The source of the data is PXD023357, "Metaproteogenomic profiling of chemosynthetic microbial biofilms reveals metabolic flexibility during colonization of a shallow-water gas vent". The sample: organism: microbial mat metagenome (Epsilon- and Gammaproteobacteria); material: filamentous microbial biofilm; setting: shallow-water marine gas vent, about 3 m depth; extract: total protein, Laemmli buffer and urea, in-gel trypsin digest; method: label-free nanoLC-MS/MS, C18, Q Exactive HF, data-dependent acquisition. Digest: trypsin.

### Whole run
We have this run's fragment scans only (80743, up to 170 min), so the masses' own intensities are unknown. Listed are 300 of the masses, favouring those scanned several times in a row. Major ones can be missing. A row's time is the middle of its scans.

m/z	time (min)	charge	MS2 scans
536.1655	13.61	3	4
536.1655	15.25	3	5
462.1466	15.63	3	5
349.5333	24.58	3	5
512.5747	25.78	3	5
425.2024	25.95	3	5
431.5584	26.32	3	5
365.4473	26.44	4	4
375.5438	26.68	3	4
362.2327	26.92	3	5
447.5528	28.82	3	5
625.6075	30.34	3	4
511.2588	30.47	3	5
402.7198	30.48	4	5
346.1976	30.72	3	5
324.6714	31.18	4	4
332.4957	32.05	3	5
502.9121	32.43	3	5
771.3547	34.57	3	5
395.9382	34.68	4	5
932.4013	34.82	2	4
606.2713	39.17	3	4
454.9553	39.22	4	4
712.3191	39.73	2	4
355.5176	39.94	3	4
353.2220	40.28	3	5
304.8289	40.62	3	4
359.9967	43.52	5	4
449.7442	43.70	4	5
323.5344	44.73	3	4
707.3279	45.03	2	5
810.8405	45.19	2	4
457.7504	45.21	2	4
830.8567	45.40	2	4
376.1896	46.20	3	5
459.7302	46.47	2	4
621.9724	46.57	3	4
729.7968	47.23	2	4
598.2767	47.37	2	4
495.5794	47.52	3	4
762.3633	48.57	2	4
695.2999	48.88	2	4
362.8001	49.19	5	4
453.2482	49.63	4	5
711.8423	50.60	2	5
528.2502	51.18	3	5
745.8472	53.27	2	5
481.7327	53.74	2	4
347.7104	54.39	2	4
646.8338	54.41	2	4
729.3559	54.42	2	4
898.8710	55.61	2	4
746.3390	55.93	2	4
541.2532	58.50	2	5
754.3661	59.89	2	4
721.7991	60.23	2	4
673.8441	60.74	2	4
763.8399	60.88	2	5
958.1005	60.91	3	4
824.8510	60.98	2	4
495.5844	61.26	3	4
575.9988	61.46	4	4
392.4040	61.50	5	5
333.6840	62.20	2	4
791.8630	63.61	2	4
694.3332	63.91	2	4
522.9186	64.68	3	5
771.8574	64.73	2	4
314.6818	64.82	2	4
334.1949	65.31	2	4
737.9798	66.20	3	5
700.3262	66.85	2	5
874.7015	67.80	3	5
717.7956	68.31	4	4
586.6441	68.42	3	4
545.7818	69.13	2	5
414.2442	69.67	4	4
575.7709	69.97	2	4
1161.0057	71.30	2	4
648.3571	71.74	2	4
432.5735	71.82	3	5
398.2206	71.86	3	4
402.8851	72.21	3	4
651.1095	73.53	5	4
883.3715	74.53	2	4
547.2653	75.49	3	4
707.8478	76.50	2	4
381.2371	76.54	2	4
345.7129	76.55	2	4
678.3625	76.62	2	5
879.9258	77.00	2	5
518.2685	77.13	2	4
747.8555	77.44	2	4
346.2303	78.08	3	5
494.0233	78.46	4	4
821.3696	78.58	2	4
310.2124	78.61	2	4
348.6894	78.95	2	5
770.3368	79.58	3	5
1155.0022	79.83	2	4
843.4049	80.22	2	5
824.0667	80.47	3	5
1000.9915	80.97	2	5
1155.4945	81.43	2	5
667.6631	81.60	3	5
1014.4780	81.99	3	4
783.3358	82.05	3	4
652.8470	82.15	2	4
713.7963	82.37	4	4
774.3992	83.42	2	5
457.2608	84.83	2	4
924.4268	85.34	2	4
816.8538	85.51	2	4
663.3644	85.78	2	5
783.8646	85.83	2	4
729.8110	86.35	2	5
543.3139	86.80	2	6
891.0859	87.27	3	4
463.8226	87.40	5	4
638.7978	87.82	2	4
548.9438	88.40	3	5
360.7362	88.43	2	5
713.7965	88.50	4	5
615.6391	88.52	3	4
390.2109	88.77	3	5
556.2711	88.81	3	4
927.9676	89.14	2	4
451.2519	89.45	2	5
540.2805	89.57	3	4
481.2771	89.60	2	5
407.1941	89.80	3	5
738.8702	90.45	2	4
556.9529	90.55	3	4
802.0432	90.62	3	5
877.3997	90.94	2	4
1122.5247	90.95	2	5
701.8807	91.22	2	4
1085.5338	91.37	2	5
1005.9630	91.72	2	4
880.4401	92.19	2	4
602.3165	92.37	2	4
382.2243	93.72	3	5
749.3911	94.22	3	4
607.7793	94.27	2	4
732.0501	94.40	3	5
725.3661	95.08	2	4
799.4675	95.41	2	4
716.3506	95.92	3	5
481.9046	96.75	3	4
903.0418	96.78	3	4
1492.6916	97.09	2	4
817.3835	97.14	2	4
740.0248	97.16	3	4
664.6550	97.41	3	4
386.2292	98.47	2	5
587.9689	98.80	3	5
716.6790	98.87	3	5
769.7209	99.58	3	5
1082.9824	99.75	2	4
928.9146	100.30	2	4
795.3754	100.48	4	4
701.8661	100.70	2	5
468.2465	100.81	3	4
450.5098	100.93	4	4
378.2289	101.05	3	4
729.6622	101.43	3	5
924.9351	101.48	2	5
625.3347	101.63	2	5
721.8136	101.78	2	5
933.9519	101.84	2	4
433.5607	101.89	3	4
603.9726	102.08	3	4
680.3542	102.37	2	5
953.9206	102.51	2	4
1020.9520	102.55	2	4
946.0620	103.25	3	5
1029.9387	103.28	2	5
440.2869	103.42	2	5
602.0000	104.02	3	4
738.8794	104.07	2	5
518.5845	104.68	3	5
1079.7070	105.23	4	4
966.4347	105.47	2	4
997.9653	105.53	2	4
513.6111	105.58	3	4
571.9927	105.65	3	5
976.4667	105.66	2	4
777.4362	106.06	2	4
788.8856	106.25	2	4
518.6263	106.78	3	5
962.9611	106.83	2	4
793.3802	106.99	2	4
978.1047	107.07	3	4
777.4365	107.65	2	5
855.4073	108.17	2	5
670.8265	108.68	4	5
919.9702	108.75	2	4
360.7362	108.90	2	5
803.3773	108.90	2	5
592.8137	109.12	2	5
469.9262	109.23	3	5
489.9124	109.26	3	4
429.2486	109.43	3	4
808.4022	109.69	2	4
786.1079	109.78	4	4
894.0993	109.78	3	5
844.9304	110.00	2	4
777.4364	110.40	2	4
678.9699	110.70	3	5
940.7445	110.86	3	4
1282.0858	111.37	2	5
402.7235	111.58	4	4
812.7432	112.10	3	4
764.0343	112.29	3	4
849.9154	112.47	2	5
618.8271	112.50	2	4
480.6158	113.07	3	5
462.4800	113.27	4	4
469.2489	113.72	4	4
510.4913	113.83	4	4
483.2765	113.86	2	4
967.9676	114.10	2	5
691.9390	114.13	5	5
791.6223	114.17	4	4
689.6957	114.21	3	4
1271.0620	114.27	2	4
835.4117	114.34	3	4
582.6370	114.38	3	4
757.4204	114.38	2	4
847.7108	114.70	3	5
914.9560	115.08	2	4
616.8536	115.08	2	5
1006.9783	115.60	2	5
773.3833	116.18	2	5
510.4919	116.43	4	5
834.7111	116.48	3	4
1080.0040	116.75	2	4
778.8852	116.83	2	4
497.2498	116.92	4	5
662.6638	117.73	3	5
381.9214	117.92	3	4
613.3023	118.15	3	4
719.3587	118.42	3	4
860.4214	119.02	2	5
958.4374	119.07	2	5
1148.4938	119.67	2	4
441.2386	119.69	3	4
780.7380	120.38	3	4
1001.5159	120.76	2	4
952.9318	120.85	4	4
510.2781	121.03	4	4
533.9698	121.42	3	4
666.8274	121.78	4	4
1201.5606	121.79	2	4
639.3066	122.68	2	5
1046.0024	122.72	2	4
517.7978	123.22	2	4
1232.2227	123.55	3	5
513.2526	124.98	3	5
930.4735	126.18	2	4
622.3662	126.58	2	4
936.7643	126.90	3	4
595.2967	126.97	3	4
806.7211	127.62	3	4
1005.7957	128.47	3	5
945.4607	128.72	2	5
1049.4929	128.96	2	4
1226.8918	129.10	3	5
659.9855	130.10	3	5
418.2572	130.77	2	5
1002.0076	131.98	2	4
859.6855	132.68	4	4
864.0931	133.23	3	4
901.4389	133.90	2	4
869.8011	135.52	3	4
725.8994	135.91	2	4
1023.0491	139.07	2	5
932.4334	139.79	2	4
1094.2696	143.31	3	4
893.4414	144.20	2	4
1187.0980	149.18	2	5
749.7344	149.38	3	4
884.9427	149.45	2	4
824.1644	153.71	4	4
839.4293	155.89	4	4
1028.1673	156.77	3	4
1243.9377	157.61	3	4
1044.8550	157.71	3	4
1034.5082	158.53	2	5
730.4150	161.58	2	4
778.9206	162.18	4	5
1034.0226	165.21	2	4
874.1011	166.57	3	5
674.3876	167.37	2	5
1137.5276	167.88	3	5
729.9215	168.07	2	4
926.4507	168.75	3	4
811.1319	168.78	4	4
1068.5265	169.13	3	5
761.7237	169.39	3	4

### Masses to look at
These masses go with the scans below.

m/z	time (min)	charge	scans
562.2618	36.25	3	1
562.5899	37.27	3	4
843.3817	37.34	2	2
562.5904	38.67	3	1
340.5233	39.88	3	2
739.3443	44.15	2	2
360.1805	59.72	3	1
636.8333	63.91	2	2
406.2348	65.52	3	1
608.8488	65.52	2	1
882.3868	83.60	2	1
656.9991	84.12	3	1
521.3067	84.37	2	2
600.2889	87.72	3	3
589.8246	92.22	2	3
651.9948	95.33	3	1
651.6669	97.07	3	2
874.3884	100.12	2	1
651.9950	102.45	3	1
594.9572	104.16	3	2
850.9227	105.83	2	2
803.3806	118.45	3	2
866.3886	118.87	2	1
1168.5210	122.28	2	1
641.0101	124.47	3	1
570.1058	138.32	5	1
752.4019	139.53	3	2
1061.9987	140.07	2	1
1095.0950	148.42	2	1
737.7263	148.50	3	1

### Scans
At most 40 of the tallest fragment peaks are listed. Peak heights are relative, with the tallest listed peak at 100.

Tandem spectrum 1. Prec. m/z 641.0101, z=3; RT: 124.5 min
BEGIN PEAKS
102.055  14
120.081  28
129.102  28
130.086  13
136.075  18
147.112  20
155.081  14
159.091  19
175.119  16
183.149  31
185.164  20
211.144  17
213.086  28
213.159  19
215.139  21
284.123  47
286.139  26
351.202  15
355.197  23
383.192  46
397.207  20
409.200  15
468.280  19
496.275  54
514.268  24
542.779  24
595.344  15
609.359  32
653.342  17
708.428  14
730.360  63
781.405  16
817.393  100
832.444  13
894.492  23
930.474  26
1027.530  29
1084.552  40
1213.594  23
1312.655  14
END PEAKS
Possible sequences:
#1 LPDAVIVEGPLSGGHQGFK: very strong
Explained peaks: imm. E at 102.055, imm. F at 120.081, y1-H2O at 129.102, y1-NH3 at 130.086, y1 at 147.112, int(GP) at 155.081, a2 at 183.149, int(VI-CO) at 185.164, b2 at 211.144, int(PD) at 213.086, int(VI) at 213.159, int(PDA) at 284.123, int(DAV) at 286.139, y3 at 351.202, int(GPLS) at 355.197, int(PDAV) at 383.192, b4 at 397.207, y8++ at 409.200, a5 at 468.280, b5 at 496.275, y10++ at 514.268, y11++ at 542.779, int(PDAVIV) at 595.344, b6 at 609.359, b7 at 708.428, y7 at 730.360, y8 at 817.393, b9 at 894.492, y9 at 930.474, y10 at 1027.530, y11 at 1084.552, y12 at 1213.594, y13 at 1312.655

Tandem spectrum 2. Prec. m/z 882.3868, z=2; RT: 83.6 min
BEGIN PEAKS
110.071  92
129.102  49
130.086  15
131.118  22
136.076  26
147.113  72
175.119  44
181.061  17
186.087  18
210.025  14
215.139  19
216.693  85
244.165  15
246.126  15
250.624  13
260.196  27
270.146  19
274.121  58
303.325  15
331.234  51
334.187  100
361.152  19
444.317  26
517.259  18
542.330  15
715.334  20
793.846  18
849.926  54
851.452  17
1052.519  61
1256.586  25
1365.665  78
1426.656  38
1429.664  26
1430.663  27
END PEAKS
Possible sequences:
#1 IC(cam)SM(ox)GM(ox)SNDYELAIK: very strong
Explained peaks: y1-H2O at 129.102, y1-NH3 at 130.086, imm. Y at 136.076, y1 at 147.113, a2 at 246.126, y2 at 260.196, b2 at 274.121, y3 at 331.234, b3 at 361.152, y4 at 444.317, y7 at 851.452, y9 at 1052.519, y11 at 1256.586, y13-CH4SO at 1426.656

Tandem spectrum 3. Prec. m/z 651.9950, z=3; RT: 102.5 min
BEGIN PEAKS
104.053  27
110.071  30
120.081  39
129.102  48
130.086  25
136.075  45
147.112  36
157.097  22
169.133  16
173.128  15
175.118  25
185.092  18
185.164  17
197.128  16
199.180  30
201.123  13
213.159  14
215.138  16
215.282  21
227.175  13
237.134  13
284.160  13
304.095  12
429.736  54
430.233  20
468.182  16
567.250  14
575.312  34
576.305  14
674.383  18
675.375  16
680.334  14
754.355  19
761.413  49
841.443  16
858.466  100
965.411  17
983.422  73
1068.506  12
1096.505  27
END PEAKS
Possible sequences:
#1 GDMIVHTNN(deam)LPSVSNNLK: weak
#2 GDMIVHTN(deam)NLPSVSNNLK: very weak
The site of the modification is ambiguous.
Explained peaks (top candidate): imm. M at 104.053, imm. H at 110.071, y1-H2O at 129.102, y1-NH3 at 130.086, y1 at 147.112, int(PS-CO) at 157.097, int(PS) at 185.092, int(IV-CO) at 185.164, int(IV) at 213.159, int(VH) at 237.134, int(PSV) at 284.160, b3 at 304.095, y8++ at 429.736, int(HTNN(deam)) at 468.182, y5 at 575.312, y6 at 674.383, b7 at 754.355, y7 at 761.413, y8-NH3 at 841.443, y8 at 858.466, b9-H2O at 965.411, b9 at 983.422, a10 at 1068.506, b10 at 1096.505

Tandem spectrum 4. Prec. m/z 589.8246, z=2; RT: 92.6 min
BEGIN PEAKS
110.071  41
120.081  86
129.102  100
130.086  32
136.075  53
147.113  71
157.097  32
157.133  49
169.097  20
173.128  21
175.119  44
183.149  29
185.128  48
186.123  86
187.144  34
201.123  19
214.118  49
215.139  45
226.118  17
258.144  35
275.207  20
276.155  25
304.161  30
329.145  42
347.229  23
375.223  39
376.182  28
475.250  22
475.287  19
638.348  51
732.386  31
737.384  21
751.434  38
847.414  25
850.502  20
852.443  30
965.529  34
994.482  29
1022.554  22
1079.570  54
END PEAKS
Possible sequences:
#1 VGGDVLYQSLK: very strong
Explained peaks: a2 at 129.102, y1-NH3 at 130.086, imm. Y at 136.075, y1 at 147.113, b2 at 157.097, int(SL-CO) at 173.128, a3 at 186.123, int(SL) at 201.123, b3 at 214.118, b4 at 329.145, y3 at 347.229, y4 at 475.287, y5 at 638.348, y6 at 751.434, y7 at 850.502, y8 at 965.529, y9 at 1022.554, y10 at 1079.570

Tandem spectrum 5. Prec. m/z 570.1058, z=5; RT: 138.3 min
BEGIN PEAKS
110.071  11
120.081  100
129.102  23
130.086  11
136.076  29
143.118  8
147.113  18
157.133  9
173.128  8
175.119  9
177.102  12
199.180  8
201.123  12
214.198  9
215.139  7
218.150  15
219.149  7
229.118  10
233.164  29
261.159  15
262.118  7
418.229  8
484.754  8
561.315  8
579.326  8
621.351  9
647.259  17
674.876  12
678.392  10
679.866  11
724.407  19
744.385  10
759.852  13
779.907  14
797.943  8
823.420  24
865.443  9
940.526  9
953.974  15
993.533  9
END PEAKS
Possible sequences:
#1 IGAIHSIVFGGFSAEALKDRIEDAEAK with an M+2 precursor: strong
Explained peaks: imm. H at 110.071, imm. F at 120.081, y1-H2O at 129.102, y1-NH3 at 130.086, a2 at 143.118, y1 at 147.113, y2-NH3 at 201.123, y2 at 218.150, int(FGG) at 262.118, y4 at 418.229, b6-H2O at 561.315, b6 at 579.326, y12++ at 679.866, y13++ at 744.385, y14++ at 779.907, y15++ at 823.420, y18++ at 953.974

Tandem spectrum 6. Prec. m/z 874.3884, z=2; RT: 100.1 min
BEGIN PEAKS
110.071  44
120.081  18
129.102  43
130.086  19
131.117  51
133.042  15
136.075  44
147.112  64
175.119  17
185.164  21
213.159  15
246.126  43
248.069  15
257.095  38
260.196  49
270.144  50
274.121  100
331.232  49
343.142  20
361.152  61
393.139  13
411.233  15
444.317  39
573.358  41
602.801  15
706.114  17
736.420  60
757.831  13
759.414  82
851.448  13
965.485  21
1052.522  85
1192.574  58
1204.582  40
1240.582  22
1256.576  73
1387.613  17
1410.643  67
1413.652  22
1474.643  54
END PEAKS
Compared with scan 2, this peptide measures about 16.00 Da lighter. Shared peaks include scan 2's b3, y1, y2, y3, y4, y7, y9 and y11.
Possible sequences:
#1 IC(cam)SMGM(ox)SNDYELAIK: strong
#2 IC(cam)SM(ox)GMSNDYELAIK: very weak
The site of the modification is ambiguous.
Explained peaks (top candidate): y1-H2O at 129.102, y1-NH3 at 130.086, imm. C(cam) at 133.042, imm. Y at 136.075, y1 at 147.112, a2 at 246.126, int(C(cam)S) at 248.069, y2 at 260.196, b2 at 274.121, y3 at 331.232, b3-H2O at 343.142, b3 at 361.152, int(NDY) at 393.139, y4 at 444.317, y5 at 573.358, y6 at 736.420, y7 at 851.448, y8 at 965.485, y9 at 1052.522, y11-CH4SO at 1192.574, y11 at 1256.576, y12 at 1387.613, y13-CH4SO at 1410.643, y13 at 1474.643

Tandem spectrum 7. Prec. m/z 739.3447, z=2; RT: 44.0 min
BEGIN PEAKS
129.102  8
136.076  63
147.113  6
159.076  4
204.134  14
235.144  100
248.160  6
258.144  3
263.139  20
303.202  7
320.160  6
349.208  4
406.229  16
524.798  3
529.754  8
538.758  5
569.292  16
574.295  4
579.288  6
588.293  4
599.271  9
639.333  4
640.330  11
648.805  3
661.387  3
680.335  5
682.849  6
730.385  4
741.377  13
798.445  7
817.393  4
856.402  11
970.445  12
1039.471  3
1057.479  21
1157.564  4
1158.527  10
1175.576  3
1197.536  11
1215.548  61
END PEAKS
Possible sequences:
#1 YVGTSNDTAYGTTK: very strong
Explained peaks: y1-H2O at 129.102, imm. Y at 136.076, y1 at 147.113, int(GT) at 159.076, a2 at 235.144, y2 at 248.160, b2 at 263.139, b3 at 320.160, y3 at 349.208, y4 at 406.229, y5 at 569.292, y12-H2O++ at 599.271, y6 at 640.330, y13-H2O++ at 648.805, y7 at 741.377, y8 at 856.402, y9 at 970.445, y10-H2O at 1039.471, y10 at 1057.479, y11 at 1158.527, y12-H2O at 1197.536, y12 at 1215.548
Probable second peptide in the scan: LSGGDHLHTGTVVGK (2+), giving y2 at 204.134, b3 at 258.144, y3 at 303.202, y7 at 661.387, b7 at 680.335, y8 at 798.445, b8 at 817.393, b12 at 1175.576

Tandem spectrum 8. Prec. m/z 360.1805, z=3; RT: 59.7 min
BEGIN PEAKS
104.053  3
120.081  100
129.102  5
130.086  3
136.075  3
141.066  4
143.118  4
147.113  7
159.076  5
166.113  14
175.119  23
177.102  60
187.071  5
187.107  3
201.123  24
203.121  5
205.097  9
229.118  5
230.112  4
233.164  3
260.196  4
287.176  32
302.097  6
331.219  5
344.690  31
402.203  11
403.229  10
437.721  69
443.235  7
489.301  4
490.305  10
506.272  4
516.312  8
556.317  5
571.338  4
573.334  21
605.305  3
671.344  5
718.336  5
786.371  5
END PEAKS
Possible sequences:
#1 GFADDLERR: very strong
Explained peaks: imm. F at 120.081, int(AD-CO) at 159.076, y2++ at 166.113, y1 at 175.119, a2 at 177.102, int(AD) at 187.071, int(DL-CO) at 201.123, b2 at 205.097, int(DL) at 229.118, y4++ at 287.176, int(ADD) at 302.097, y2 at 331.219, y5++ at 344.690, y6++ at 402.203, y7++ at 437.721, y3-NH3 at 443.235, y4-NH3 at 556.317, y5-NH3 at 671.344, y6-NH3 at 786.371

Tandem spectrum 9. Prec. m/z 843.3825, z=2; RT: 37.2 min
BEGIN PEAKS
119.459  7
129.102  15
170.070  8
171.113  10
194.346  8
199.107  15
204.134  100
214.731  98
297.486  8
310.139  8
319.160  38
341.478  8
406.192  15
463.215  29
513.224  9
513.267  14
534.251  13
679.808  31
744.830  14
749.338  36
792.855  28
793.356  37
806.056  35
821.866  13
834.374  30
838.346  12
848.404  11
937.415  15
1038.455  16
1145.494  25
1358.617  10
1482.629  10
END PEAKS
Possible sequences:
#1 TPEGGVC(cam)HVTNAGSN(deam)GK: very strong
Explained peaks: y1-H2O at 129.102, a2 at 171.113, b2 at 199.107, y2 at 204.134, b3-H2O at 310.139, y3 at 319.160, y4 at 406.192, y5 at 463.215, y6 at 534.251, y14++ at 679.808, y8 at 749.338, y16++ at 792.855, y16++ 13C at 793.356, p-H2O++ at 834.374, b8 at 838.346, y9 at 848.404, b9 at 937.415, b10 at 1038.455, y11 at 1145.494, y14 at 1358.617, b15 at 1482.629

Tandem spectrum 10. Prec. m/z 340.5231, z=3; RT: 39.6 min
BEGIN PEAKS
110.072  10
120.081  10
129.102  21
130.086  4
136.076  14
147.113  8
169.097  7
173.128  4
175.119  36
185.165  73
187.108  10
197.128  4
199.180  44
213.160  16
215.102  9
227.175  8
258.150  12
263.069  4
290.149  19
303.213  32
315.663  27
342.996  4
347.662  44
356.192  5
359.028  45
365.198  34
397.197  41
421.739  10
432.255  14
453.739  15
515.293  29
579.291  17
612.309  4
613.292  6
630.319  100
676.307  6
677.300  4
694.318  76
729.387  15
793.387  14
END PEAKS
Possible sequences:
#1 ILVDM(ox)EKR: very strong
Explained peaks: y1 at 175.119, int(LV-CO) at 185.165, int(VD-CO) at 187.108, a2 at 199.180, int(LV) at 213.160, int(VD) at 215.102, b2 at 227.175, y4-CH4SO++ at 258.150, int(DM(ox)) at 263.069, y4++ at 290.149, y2 at 303.213, y5-CH4SO++ at 315.663, y5++ at 347.662, y6-CH4SO++ at 365.198, y6++ at 397.197, y7-CH4SO++ at 421.739, y3 at 432.255, y7++ at 453.739, y4-CH4SO at 515.293, y4 at 579.291, y5-CH4SO at 630.319, y5-H2O at 676.307, y5 at 694.318, y6-CH4SO at 729.387, y6 at 793.387

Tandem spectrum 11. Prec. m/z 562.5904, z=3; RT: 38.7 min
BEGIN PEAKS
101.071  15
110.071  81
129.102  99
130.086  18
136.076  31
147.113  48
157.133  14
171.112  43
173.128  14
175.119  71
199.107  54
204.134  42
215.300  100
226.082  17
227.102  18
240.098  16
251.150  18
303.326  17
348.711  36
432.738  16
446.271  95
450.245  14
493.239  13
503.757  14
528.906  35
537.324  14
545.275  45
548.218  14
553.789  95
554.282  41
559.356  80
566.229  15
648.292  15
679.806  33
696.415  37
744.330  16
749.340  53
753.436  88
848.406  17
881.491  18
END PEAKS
The same neutral mass as scan 9, in a different charge state. The peaks in common include scan 9's b2, y2, y8, y9 and y14++.
Possible sequences:
#1 TPEGGVC(cam)HVTNAGSN(deam)GK: strong
#2 TPEGGVC(cam)HVTN(deam)AGSNGK: very weak
The site of the modification is ambiguous.
Explained peaks (top candidate): imm. H at 110.071, y1-H2O at 129.102, y1-NH3 at 130.086, y1 at 147.113, a2 at 171.112, b2 at 199.107, y2 at 204.134, y10++ at 493.239, y16+++ at 528.906, y7 at 648.292, y14++ at 679.806, y15++ at 744.330, y8 at 749.340, y9 at 848.406

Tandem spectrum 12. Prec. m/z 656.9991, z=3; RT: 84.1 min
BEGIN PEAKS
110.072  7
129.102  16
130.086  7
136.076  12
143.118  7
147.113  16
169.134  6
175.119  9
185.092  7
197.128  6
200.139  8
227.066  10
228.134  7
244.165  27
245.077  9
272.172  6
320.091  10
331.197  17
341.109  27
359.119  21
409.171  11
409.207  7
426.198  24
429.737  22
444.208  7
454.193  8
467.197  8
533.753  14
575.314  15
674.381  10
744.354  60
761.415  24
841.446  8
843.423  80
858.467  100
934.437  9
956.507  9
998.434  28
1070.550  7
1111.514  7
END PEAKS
Possible sequences:
#1 GDM(ox)IVHTNNLPSVSNNLK: strong
Explained peaks: imm. H at 110.072, y1-H2O at 129.102, y1-NH3 at 130.086, y1 at 147.113, b3 at 320.091, y8++ at 429.737, int(HTNN) at 467.197, y5 at 575.314, y6 at 674.381, y7 at 761.415, y8-NH3 at 841.446, y8 at 858.467, b9-CH4SO at 934.437, b9 at 998.434, b10 at 1111.514

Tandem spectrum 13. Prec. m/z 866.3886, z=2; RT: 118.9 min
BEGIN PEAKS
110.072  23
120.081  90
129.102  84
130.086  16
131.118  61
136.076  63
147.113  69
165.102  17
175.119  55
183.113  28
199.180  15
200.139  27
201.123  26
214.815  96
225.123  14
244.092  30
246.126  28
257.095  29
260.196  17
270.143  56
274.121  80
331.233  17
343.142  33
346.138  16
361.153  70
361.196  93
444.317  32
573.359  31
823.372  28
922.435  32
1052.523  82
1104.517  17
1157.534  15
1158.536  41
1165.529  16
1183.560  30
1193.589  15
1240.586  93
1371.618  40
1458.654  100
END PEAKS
Compared with scan 6, this peptide measures about 16.00 Da lighter. Shared peaks include that scan's b2, b3, y1, y2, y3, y4, y5 and y9. Moved by the same mass: scan 6's y11 to 1240.586, y12 to 1371.618, y13 to 1458.654.
Possible sequences:
#1 IC(cam)SMGMSNDYELAIK: very strong
Explained peaks: y1-H2O at 129.102, y1-NH3 at 130.086, imm. Y at 136.076, y1 at 147.113, a2 at 246.126, y2 at 260.196, b2 at 274.121, y3 at 331.233, b3-H2O at 343.142, b3 at 361.153, y4 at 444.317, y5 at 573.359, y9 at 1052.523, y10 at 1183.560, y11 at 1240.586, y12 at 1371.618, y13 at 1458.654

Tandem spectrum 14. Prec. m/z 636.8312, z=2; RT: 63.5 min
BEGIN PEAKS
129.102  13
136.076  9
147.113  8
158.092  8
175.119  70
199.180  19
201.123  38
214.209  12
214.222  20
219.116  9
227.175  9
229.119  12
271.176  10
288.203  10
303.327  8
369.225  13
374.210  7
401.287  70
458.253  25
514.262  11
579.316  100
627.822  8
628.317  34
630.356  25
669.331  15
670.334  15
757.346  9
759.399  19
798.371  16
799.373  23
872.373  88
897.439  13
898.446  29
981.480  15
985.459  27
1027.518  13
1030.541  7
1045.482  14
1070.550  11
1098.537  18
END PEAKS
Possible sequences:
#1 DLEREGGDILR: very strong
Explained peaks: y1-NH3 at 158.092, y1 at 175.119, int(IL-CO) at 199.180, a2 at 201.123, int(IL) at 227.175, b2 at 229.119, y2-NH3 at 271.176, y2 at 288.203, y3 at 401.287, y8++ at 458.253, b4 at 514.262, y10++ at 579.316, p-H2O++ at 627.822, p-NH3++ at 628.317, y6 at 630.356, b7 at 757.346, y7 at 759.399, b8 at 872.373, b9 at 985.459, y9-NH3 at 1027.518, a10 at 1070.550, b10 at 1098.537

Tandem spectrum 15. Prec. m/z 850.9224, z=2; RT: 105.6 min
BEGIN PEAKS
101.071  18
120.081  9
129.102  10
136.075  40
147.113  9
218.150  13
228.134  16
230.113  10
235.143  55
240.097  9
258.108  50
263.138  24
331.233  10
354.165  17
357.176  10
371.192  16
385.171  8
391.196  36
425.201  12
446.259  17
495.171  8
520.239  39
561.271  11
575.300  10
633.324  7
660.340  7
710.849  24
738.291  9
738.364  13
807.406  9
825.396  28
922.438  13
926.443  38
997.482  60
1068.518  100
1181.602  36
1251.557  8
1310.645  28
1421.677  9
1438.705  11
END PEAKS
Possible sequences: not identified

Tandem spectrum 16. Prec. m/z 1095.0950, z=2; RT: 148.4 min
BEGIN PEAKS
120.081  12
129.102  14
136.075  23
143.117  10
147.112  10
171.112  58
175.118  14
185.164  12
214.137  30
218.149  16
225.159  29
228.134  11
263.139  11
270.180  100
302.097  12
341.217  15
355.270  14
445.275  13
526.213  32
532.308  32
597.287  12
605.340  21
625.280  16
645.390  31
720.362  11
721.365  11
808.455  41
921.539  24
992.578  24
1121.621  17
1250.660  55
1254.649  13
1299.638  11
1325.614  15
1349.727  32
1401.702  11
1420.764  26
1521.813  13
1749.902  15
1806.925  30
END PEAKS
Possible sequences:
#1 VAVIGGGNTAVEEALYLSNIAK: very strong
Explained peaks: y1-H2O at 129.102, imm. Y at 136.075, a2 at 143.117, y1 at 147.112, b2 at 171.112, y2 at 218.149, int(NI) at 228.134, b3 at 270.180, int(AVIG) at 341.217, y4 at 445.275, y5 at 532.308, y6 at 645.390, y7 at 808.455, y8 at 921.539, y9 at 992.578, y10 at 1121.621, y11 at 1250.660, y12 at 1349.727, y13 at 1420.764, y14 at 1521.813, y17 at 1749.902, y18 at 1806.925

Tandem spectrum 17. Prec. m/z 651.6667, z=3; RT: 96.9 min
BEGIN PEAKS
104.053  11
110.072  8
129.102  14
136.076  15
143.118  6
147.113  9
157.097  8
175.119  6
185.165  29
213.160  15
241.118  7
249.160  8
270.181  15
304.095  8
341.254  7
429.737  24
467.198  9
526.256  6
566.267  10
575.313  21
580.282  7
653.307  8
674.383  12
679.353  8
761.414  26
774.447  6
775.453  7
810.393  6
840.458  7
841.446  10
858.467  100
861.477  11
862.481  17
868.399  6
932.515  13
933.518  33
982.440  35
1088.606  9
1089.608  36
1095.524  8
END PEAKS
Against scan 12, this peptide measures about 16.00 Da lighter. Recurring here: that scan's y1, y5, y6, y7, y8 and y8++. Shifted by that mass: scan 12's b3 to 304.095, b9 to 982.440, b10 to 1095.524.
Possible sequences:
#1 GDMIVHTNNLPSVSNNLK: very strong
Explained peaks: imm. M at 104.053, imm. H at 110.072, y1-H2O at 129.102, y1 at 147.113, int(IV-CO) at 185.165, int(IV) at 213.160, b3 at 304.095, y8++ at 429.737, int(HTNN) at 467.198, y5 at 575.313, b6 at 653.307, y6 at 674.383, y7 at 761.414, y8-H2O at 840.458, y8-NH3 at 841.446, y8 at 858.467, b8 at 868.399, b9 at 982.440, b10 at 1095.524

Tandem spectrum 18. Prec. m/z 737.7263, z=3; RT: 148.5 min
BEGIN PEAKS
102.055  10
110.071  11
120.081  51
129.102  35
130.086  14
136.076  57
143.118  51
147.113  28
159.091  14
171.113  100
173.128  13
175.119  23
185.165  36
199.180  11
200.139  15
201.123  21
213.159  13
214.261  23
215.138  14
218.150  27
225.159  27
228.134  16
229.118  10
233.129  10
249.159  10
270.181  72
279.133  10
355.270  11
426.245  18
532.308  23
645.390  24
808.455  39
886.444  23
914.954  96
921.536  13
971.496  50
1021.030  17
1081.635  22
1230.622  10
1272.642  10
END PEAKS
Compared with scan 16, the neutral mass is about 21.98 Da heavier. Recurring here: scan 16's b2, b3, y1, y2, y5, y6, y7 and y8. Shifted by that mass: scan 16's y11 to 1272.642.
Possible sequences:
#1 VAVIGGGNTAVEEALYLSNIAK plus a sodium ion in place of a proton (+21.982 Da), site not determined: strong
Explained peaks: imm. E at 102.055, y1-H2O at 129.102, y1-NH3 at 130.086, imm. Y at 136.076, a2 at 143.118, y1 at 147.113, b2 at 171.113, int(VI-CO) at 185.165, y2-H2O at 200.139, y2-NH3 at 201.123, int(VI) at 213.159, y2 at 218.150, int(NI) at 228.134, int(VE) at 229.118, b3 at 270.181, y5 at 532.308, y6 at 645.390, y7 at 808.455, y17++ at 886.444, y18++ at 914.954, y8 at 921.536, y19++ at 971.496, y20++ at 1021.030, y11 at 1272.642

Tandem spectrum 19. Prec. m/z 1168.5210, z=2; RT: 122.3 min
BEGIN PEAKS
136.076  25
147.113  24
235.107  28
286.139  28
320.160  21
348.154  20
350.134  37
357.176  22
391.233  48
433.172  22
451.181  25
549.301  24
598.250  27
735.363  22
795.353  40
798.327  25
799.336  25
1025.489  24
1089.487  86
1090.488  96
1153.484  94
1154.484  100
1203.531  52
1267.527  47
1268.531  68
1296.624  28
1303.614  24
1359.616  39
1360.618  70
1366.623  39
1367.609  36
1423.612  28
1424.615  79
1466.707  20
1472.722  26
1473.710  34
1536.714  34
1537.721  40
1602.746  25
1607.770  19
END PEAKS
Possible sequences:
#1 YADTFSELGVNPNMGM(ox)SDLEK with an M+2 precursor: strong
Explained peaks: imm. Y at 136.076, y1 at 147.113, b2 at 235.107, b3 at 350.134, b4-H2O at 433.172, b4 at 451.181, b5 at 598.250, y7 at 795.353

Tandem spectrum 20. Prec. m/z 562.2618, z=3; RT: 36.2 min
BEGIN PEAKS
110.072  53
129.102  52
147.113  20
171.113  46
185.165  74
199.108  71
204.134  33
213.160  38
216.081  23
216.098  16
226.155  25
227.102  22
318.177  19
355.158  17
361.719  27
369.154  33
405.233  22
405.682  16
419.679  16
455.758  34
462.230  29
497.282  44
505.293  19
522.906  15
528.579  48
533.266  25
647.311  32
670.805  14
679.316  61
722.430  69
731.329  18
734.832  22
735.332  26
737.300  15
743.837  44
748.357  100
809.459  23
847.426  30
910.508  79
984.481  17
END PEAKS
Compared with scan 11, the neutral mass is about 0.99 Da lighter. Recurring here: that scan's b2, y1 and y2. Shifted by that mass, divided by the ion's charge: scan 11's y7 to 647.311, y8 to 748.357, y9 to 847.426, y14++ to 679.316, y15++ to 743.837.
Possible sequences:
#1 TPEGGVC(cam)HVTNAGSNGK: very strong
Explained peaks: imm. H at 110.072, y1-H2O at 129.102, y1 at 147.113, a2 at 171.113, b2 at 199.108, y2 at 204.134, int(TN) at 216.098, int(PE) at 227.102, y3 at 318.177, b8++ at 419.679, y5 at 462.230, y16+++ at 528.579, y6 at 533.266, y7 at 647.311, y14-NH3++ at 670.805, y14++ at 679.316, y8-NH3 at 731.329, y15-H2O++ at 734.832, y15-NH3++ at 735.332, y15++ at 743.837, y8 at 748.357, y9 at 847.426, y10 at 984.481

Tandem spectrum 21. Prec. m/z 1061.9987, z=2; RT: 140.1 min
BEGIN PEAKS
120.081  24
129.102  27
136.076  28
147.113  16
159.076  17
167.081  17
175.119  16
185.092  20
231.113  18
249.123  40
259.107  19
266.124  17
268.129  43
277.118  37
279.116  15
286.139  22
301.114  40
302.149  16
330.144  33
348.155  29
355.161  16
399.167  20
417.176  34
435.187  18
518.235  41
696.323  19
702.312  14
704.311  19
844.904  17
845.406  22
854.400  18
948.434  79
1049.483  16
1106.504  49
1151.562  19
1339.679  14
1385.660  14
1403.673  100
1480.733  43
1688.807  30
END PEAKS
Possible sequences:
#1 EFASPSTPTVGTPFWHQFS: very strong
Explained peaks: imm. F at 120.081, int(AS) at 159.076, int(SP-H2O) at 167.081, int(SP) at 185.092, a2 at 249.123, b2-H2O at 259.107, int(HQ) at 266.124, int(PST-H2O) at 268.129, b2 at 277.118, int(PST) at 286.139, b3-H2O at 330.144, b3 at 348.155, b4-H2O at 417.176, b4 at 435.187, y4 at 518.235, int(PFWHQ) at 696.323, b7-H2O at 702.312, y5 at 704.311, y15++ at 844.904, y15++ 13C at 845.406, y7 at 948.434, y8 at 1049.483, y9 at 1106.504, y12-H2O at 1385.660, y12 at 1403.673, y15 at 1688.807

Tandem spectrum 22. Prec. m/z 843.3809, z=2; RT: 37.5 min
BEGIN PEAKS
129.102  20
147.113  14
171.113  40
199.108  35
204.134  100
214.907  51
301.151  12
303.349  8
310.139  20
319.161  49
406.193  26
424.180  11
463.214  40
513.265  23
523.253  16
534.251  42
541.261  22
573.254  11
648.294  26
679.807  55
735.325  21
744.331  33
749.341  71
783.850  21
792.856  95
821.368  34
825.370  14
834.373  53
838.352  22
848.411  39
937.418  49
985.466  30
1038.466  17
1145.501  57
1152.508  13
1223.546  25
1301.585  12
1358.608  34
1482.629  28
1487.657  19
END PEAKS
Same neutral mass as scan 11, at another charge. The peaks in common include that scan's b2, y1, y2, y7, y8, y9, y14++ and y15++.
Possible sequences:
#1 TPEGGVC(cam)HVTNAGSN(deam)GK: very strong
Explained peaks: y1-H2O at 129.102, y1 at 147.113, a2 at 171.113, b2 at 199.108, y2 at 204.134, y3-H2O at 301.151, b3-H2O at 310.139, y3 at 319.161, y4 at 406.193, b5-H2O at 424.180, y5 at 463.214, a6 at 513.265, b6-H2O at 523.253, y6 at 534.251, b6 at 541.261, y11++ at 573.254, y7 at 648.294, y14++ at 679.807, y15-H2O++ at 735.325, y15++ at 744.331, y8 at 749.341, y16-H2O++ at 783.850, y16++ at 792.856, p-H2O++ at 834.373, b8 at 838.352, y9 at 848.411, b9 at 937.418, y10 at 985.466, b10 at 1038.466, y11 at 1145.501, b11 at 1152.508, b12 at 1223.546, y13 at 1301.585, y14 at 1358.608, b15 at 1482.629, y15 at 1487.657

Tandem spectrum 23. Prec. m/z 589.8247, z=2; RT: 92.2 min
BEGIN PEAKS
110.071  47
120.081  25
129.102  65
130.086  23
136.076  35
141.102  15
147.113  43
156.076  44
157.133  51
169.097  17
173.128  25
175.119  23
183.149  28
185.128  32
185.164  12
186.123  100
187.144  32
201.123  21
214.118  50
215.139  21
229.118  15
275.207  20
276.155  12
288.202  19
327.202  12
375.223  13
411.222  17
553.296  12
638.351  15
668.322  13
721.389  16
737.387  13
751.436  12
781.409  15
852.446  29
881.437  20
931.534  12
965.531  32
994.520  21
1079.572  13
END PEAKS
Same precursor as scan 4 and at about the same time. The peaks in common include that scan's b3, y1, y5, y6, y8 and y10.
Possible sequences:
#1 VGGDVLYQSLK: very strong
Explained peaks: a2 at 129.102, y1-NH3 at 130.086, imm. Y at 136.076, y1 at 147.113, a3 at 186.123, b3 at 214.118, y5 at 638.351, y6 at 751.436, y8 at 965.531, y10 at 1079.572

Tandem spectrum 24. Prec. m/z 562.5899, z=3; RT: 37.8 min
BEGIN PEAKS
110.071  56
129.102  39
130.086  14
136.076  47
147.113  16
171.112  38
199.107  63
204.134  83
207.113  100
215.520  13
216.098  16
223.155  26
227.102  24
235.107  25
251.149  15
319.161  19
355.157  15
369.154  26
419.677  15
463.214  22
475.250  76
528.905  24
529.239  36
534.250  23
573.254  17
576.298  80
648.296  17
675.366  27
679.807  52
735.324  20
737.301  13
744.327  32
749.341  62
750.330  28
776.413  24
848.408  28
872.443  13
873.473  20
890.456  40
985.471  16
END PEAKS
The same neutral mass as scan 22, in a different charge state and at about the same time. The peaks in common include scan 22's y6, y7, y8, y9, y10, y11++, y14++ and y15++.
Possible sequences:
#1 TPEGGVC(cam)HVTNAGSN(deam)GK: very strong
Explained peaks: imm. H at 110.071, y1-H2O at 129.102, y1-NH3 at 130.086, y1 at 147.113, a2 at 171.112, b2 at 199.107, y2 at 204.134, int(TN) at 216.098, int(PE) at 227.102, y3 at 319.161, b8++ at 419.677, y5 at 463.214, y16+++ at 528.905, y16+++ 13C at 529.239, y6 at 534.250, y11++ at 573.254, y7 at 648.296, y14++ at 679.807, y15-H2O++ at 735.324, y15++ at 744.327, y8 at 749.341, y9 at 848.408, y10 at 985.471

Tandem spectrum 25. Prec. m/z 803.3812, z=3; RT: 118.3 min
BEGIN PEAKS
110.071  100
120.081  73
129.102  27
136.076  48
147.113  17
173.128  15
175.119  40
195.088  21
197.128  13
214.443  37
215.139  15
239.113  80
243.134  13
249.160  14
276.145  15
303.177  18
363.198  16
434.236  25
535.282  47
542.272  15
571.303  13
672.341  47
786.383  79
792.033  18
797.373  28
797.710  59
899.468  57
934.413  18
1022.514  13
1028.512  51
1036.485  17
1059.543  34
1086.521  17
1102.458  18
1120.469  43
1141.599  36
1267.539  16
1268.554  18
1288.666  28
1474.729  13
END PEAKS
Possible sequences:
#1 HTVGFYNDGEFLELNHTATSR: weak
#2 HTVGFYNDGEFIELNHTATSR: weak
The sequence fits with Ile and with Leu.
Explained peaks (top candidate): imm. H at 110.071, imm. F at 120.081, imm. Y at 136.076, y1 at 175.119, int(LE-CO) at 215.139, b2 at 239.113, int(LE) at 243.134, y3 at 363.198, y4 at 434.236, y5 at 535.282, b5 at 542.272, y10++ at 571.303, y6 at 672.341, y7 at 786.383, p-H2O+++ at 797.373, p-NH3+++ at 797.710, y8 at 899.468, b8 at 934.413, y9 at 1028.512, b10-H2O at 1102.458, b10 at 1120.469, y10 at 1141.599, b11 at 1267.539, b11 13C at 1268.554, y11 at 1288.666, y13 at 1474.729

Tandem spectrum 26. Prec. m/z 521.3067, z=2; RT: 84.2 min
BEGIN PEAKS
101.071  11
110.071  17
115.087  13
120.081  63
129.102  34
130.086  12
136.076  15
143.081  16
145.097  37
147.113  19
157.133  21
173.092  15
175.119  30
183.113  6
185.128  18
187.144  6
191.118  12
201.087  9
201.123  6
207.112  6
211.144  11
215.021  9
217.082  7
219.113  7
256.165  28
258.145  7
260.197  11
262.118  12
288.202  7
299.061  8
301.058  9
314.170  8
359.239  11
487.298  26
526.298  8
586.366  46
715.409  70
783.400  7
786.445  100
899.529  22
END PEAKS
Possible sequences:
#1 AALAEVQALR: very strong
Explained peaks: imm. Q at 101.071, a2 at 115.087, b2 at 143.081, int(AL-CO) at 157.133, int(AE-CO) at 173.092, y1 at 175.119, int(AL) at 185.128, int(AE) at 201.087, b3 at 256.165, y2 at 288.202, int(LAE) at 314.170, y3 at 359.239, y4 at 487.298, y5 at 586.366, y6 at 715.409, y7 at 786.445, y8 at 899.529

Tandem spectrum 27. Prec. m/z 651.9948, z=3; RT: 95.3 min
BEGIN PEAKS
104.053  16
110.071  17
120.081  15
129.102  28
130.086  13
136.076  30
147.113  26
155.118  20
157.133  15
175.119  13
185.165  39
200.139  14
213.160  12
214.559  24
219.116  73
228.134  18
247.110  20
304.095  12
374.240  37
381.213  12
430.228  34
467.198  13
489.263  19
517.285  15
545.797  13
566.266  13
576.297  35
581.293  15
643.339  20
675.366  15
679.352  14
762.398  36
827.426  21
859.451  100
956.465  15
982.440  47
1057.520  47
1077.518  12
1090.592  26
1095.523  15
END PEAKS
Compared with scan 17, this peptide measures about 0.98 Da heavier. Shared peaks include scan 17's b3, b9, b10 and y1. Moved by the same mass, divided by the ion's charge: that scan's y5 to 576.297, y6 to 675.366, y7 to 762.398, y8 to 859.451, y8++ to 430.228.
Possible sequences:
#1 GDMIVHTNNLPSVSN(deam)NLK: strong
#2 GDMIVHTNNLPSVSNN(deam)LK: very weak
The site of the modification is ambiguous.
Explained peaks (top candidate): imm. M at 104.053, imm. H at 110.071, y1-H2O at 129.102, y1-NH3 at 130.086, y1 at 147.113, int(IV-CO) at 185.165, int(NL-CO) at 200.139, int(IV) at 213.160, int(NL) at 228.134, b3 at 304.095, y3 at 374.240, y8++ at 430.228, int(HTNN) at 467.198, y4 at 489.263, y5 at 576.297, y6 at 675.366, y7 at 762.398, y8 at 859.451, b9 at 982.440, b10-H2O at 1077.518, b10 at 1095.523

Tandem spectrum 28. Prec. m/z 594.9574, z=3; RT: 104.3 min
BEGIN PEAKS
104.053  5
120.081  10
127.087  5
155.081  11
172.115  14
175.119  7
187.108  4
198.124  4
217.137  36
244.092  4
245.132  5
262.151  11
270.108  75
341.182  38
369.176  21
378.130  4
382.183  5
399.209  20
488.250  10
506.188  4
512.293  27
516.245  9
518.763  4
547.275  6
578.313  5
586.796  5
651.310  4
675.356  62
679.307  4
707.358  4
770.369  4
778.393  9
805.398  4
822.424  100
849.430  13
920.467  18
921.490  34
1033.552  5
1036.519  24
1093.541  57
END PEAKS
Possible sequences:
#1 MIFDDQLAAAESESKK: strong
Explained peaks: imm. M at 104.053, imm. F at 120.081, a2 at 217.137, b2 at 245.132, y5 at 578.313, y6 at 707.358, y7 at 778.393, y8 at 849.430, y9 at 920.467, y10 at 1033.552

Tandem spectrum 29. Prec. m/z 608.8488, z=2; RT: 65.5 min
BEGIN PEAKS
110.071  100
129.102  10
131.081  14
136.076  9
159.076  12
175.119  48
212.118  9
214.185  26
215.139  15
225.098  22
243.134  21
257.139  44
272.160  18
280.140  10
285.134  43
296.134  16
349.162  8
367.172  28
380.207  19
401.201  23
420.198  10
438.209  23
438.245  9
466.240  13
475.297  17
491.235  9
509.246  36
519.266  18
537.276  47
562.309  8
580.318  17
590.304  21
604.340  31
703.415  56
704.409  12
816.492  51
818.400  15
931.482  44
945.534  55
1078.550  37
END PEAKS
Possible sequences:
#1 SALEIVETAKR: very strong
Explained peaks: a2 at 131.081, b2 at 159.076, y1 at 175.119, b3 at 272.160, b4 at 401.201, y4 at 475.297, y5 at 604.340, y6 at 703.415, y7 at 816.492, y8 at 945.534

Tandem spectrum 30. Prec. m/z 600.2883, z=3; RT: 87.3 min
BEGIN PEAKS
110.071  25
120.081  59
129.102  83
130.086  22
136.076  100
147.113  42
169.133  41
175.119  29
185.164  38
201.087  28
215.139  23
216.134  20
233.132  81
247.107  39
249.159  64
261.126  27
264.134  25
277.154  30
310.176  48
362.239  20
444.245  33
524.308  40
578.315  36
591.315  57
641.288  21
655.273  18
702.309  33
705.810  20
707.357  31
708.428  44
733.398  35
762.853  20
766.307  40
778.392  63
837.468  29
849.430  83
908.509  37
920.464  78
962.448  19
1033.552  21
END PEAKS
Compared with scan 28, this peptide measures about 15.99 Da heavier. The peaks in common include scan 28's y5, y6, y7, y8, y9 and y10. Moved by the same mass: that scan's b2 to 261.126.
Possible sequences:
#1 M(ox)IFDDQLAAAESESKK: very strong
Explained peaks: imm. F at 120.081, y1-H2O at 129.102, y1-NH3 at 130.086, y1 at 147.113, a2 at 233.132, b2 at 261.126, y3 at 362.239, y5 at 578.315, b6-CH4SO at 702.309, y6 at 707.357, b6 at 766.307, y7 at 778.392, y8 at 849.430, y9 at 920.464, y10 at 1033.552

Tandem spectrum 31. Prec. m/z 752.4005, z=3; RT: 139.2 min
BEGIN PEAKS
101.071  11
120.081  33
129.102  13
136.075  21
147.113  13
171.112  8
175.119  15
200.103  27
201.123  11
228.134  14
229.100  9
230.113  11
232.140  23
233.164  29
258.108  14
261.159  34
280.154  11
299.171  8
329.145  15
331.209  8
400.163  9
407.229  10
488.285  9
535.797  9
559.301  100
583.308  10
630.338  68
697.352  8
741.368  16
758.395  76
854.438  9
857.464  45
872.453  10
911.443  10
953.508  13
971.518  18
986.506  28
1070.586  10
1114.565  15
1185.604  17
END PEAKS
Possible sequences:
#1 FLINPEGTVVAQEVQAPMVGR: very strong
Explained peaks: imm. Q at 101.071, imm. F at 120.081, int(VA) at 171.112, y1 at 175.119, int(AQ) at 200.103, int(TV) at 201.123, int(IN) at 228.134, int(PM) at 229.100, int(QE-CO) at 230.113, y2 at 232.140, a2 at 233.164, int(QE) at 258.108, b2 at 261.159, y5++ at 280.154, int(VAQ) at 299.171, int(AQE) at 329.145, y3 at 331.209, b4 at 488.285, y5 at 559.301, int(PEGTVV) at 583.308, y6 at 630.338, b6-NH3 at 697.352, y7-NH3 at 741.368, y7 at 758.395, b8-H2O at 854.438, y8 at 857.464, b8 at 872.453, b9-H2O at 953.508, b9 at 971.518, y9 at 986.506, b10 at 1070.586, y10 at 1114.565, y11 at 1185.604

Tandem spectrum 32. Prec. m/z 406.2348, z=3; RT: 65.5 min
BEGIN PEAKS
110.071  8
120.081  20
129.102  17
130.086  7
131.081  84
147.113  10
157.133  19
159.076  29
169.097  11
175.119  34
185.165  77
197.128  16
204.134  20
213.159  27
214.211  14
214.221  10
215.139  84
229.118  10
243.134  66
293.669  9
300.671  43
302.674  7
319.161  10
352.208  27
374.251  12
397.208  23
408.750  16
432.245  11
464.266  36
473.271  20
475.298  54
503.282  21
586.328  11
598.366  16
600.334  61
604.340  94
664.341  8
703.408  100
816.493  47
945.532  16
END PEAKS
Same neutral mass as scan 29, in a different charge state and at about the same time. Recurring here: scan 29's b2, y1, y4, y5, y6, y7 and y8.
Possible sequences:
#1 SALEIVETAKR: very strong
Explained peaks: a2 at 131.081, b2 at 159.076, y1 at 175.119, int(IV-CO) at 185.165, int(IV) at 213.159, int(LE-CO) at 215.139, int(VE) at 229.118, int(LE) at 243.134, y5-H2O++ at 293.669, y5++ at 302.674, y6++ at 352.208, y3 at 374.251, y7++ at 408.750, y8-H2O++ at 464.266, y8++ at 473.271, y4 at 475.298, y5-H2O at 586.328, y5 at 604.340, y6 at 703.408, y7 at 816.493, y8 at 945.532

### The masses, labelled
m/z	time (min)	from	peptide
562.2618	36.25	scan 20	TPEGGVC(cam)HVTNAGSNGK
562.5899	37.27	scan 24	TPEGGVC(cam)HVTNAGSN(deam)GK
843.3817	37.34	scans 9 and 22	TPEGGVC(cam)HVTNAGSN(deam)GK
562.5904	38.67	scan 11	TPEGGVC(cam)HVTNAGSN(deam)GK (site uncertain)
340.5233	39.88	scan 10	ILVDM(ox)EKR
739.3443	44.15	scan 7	YVGTSNDTAYGTTK
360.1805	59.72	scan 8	GFADDLERR
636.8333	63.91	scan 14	DLEREGGDILR
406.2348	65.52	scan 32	SALEIVETAKR
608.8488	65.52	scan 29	SALEIVETAKR
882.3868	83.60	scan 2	IC(cam)SM(ox)GM(ox)SNDYELAIK
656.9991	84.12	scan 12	GDM(ox)IVHTNNLPSVSNNLK
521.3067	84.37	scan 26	AALAEVQALR
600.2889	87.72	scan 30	M(ox)IFDDQLAAAESESKK
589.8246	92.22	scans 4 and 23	VGGDVLYQSLK
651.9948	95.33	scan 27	GDMIVHTNNLPSVSN(deam)NLK (site uncertain)
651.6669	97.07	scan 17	GDMIVHTNNLPSVSNNLK
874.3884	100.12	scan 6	IC(cam)SMGM(ox)SNDYELAIK (site uncertain)
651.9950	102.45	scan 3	GDMIVHTNN(deam)LPSVSNNLK (site uncertain)
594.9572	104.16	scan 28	MIFDDQLAAAESESKK
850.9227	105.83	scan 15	no label
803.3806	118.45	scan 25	HTVGFYNDGEFLELNHTATSR (I or L uncertain)
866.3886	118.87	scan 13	IC(cam)SMGMSNDYELAIK
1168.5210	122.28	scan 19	YADTFSELGVNPNMGM(ox)SDLEK with an M+2 precursor
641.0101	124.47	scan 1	LPDAVIVEGPLSGGHQGFK
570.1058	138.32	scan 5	IGAIHSIVFGGFSAEALKDRIEDAEAK with an M+2 precursor
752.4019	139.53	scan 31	FLINPEGTVVAQEVQAPMVGR
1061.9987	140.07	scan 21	EFASPSTPTVGTPFWHQFS
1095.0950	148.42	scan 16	VAVIGGGNTAVEEALYLSNIAK
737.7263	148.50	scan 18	VAVIGGGNTAVEEALYLSNIAK + a sodium ion in place of a proton (+21.982 Da) (site open)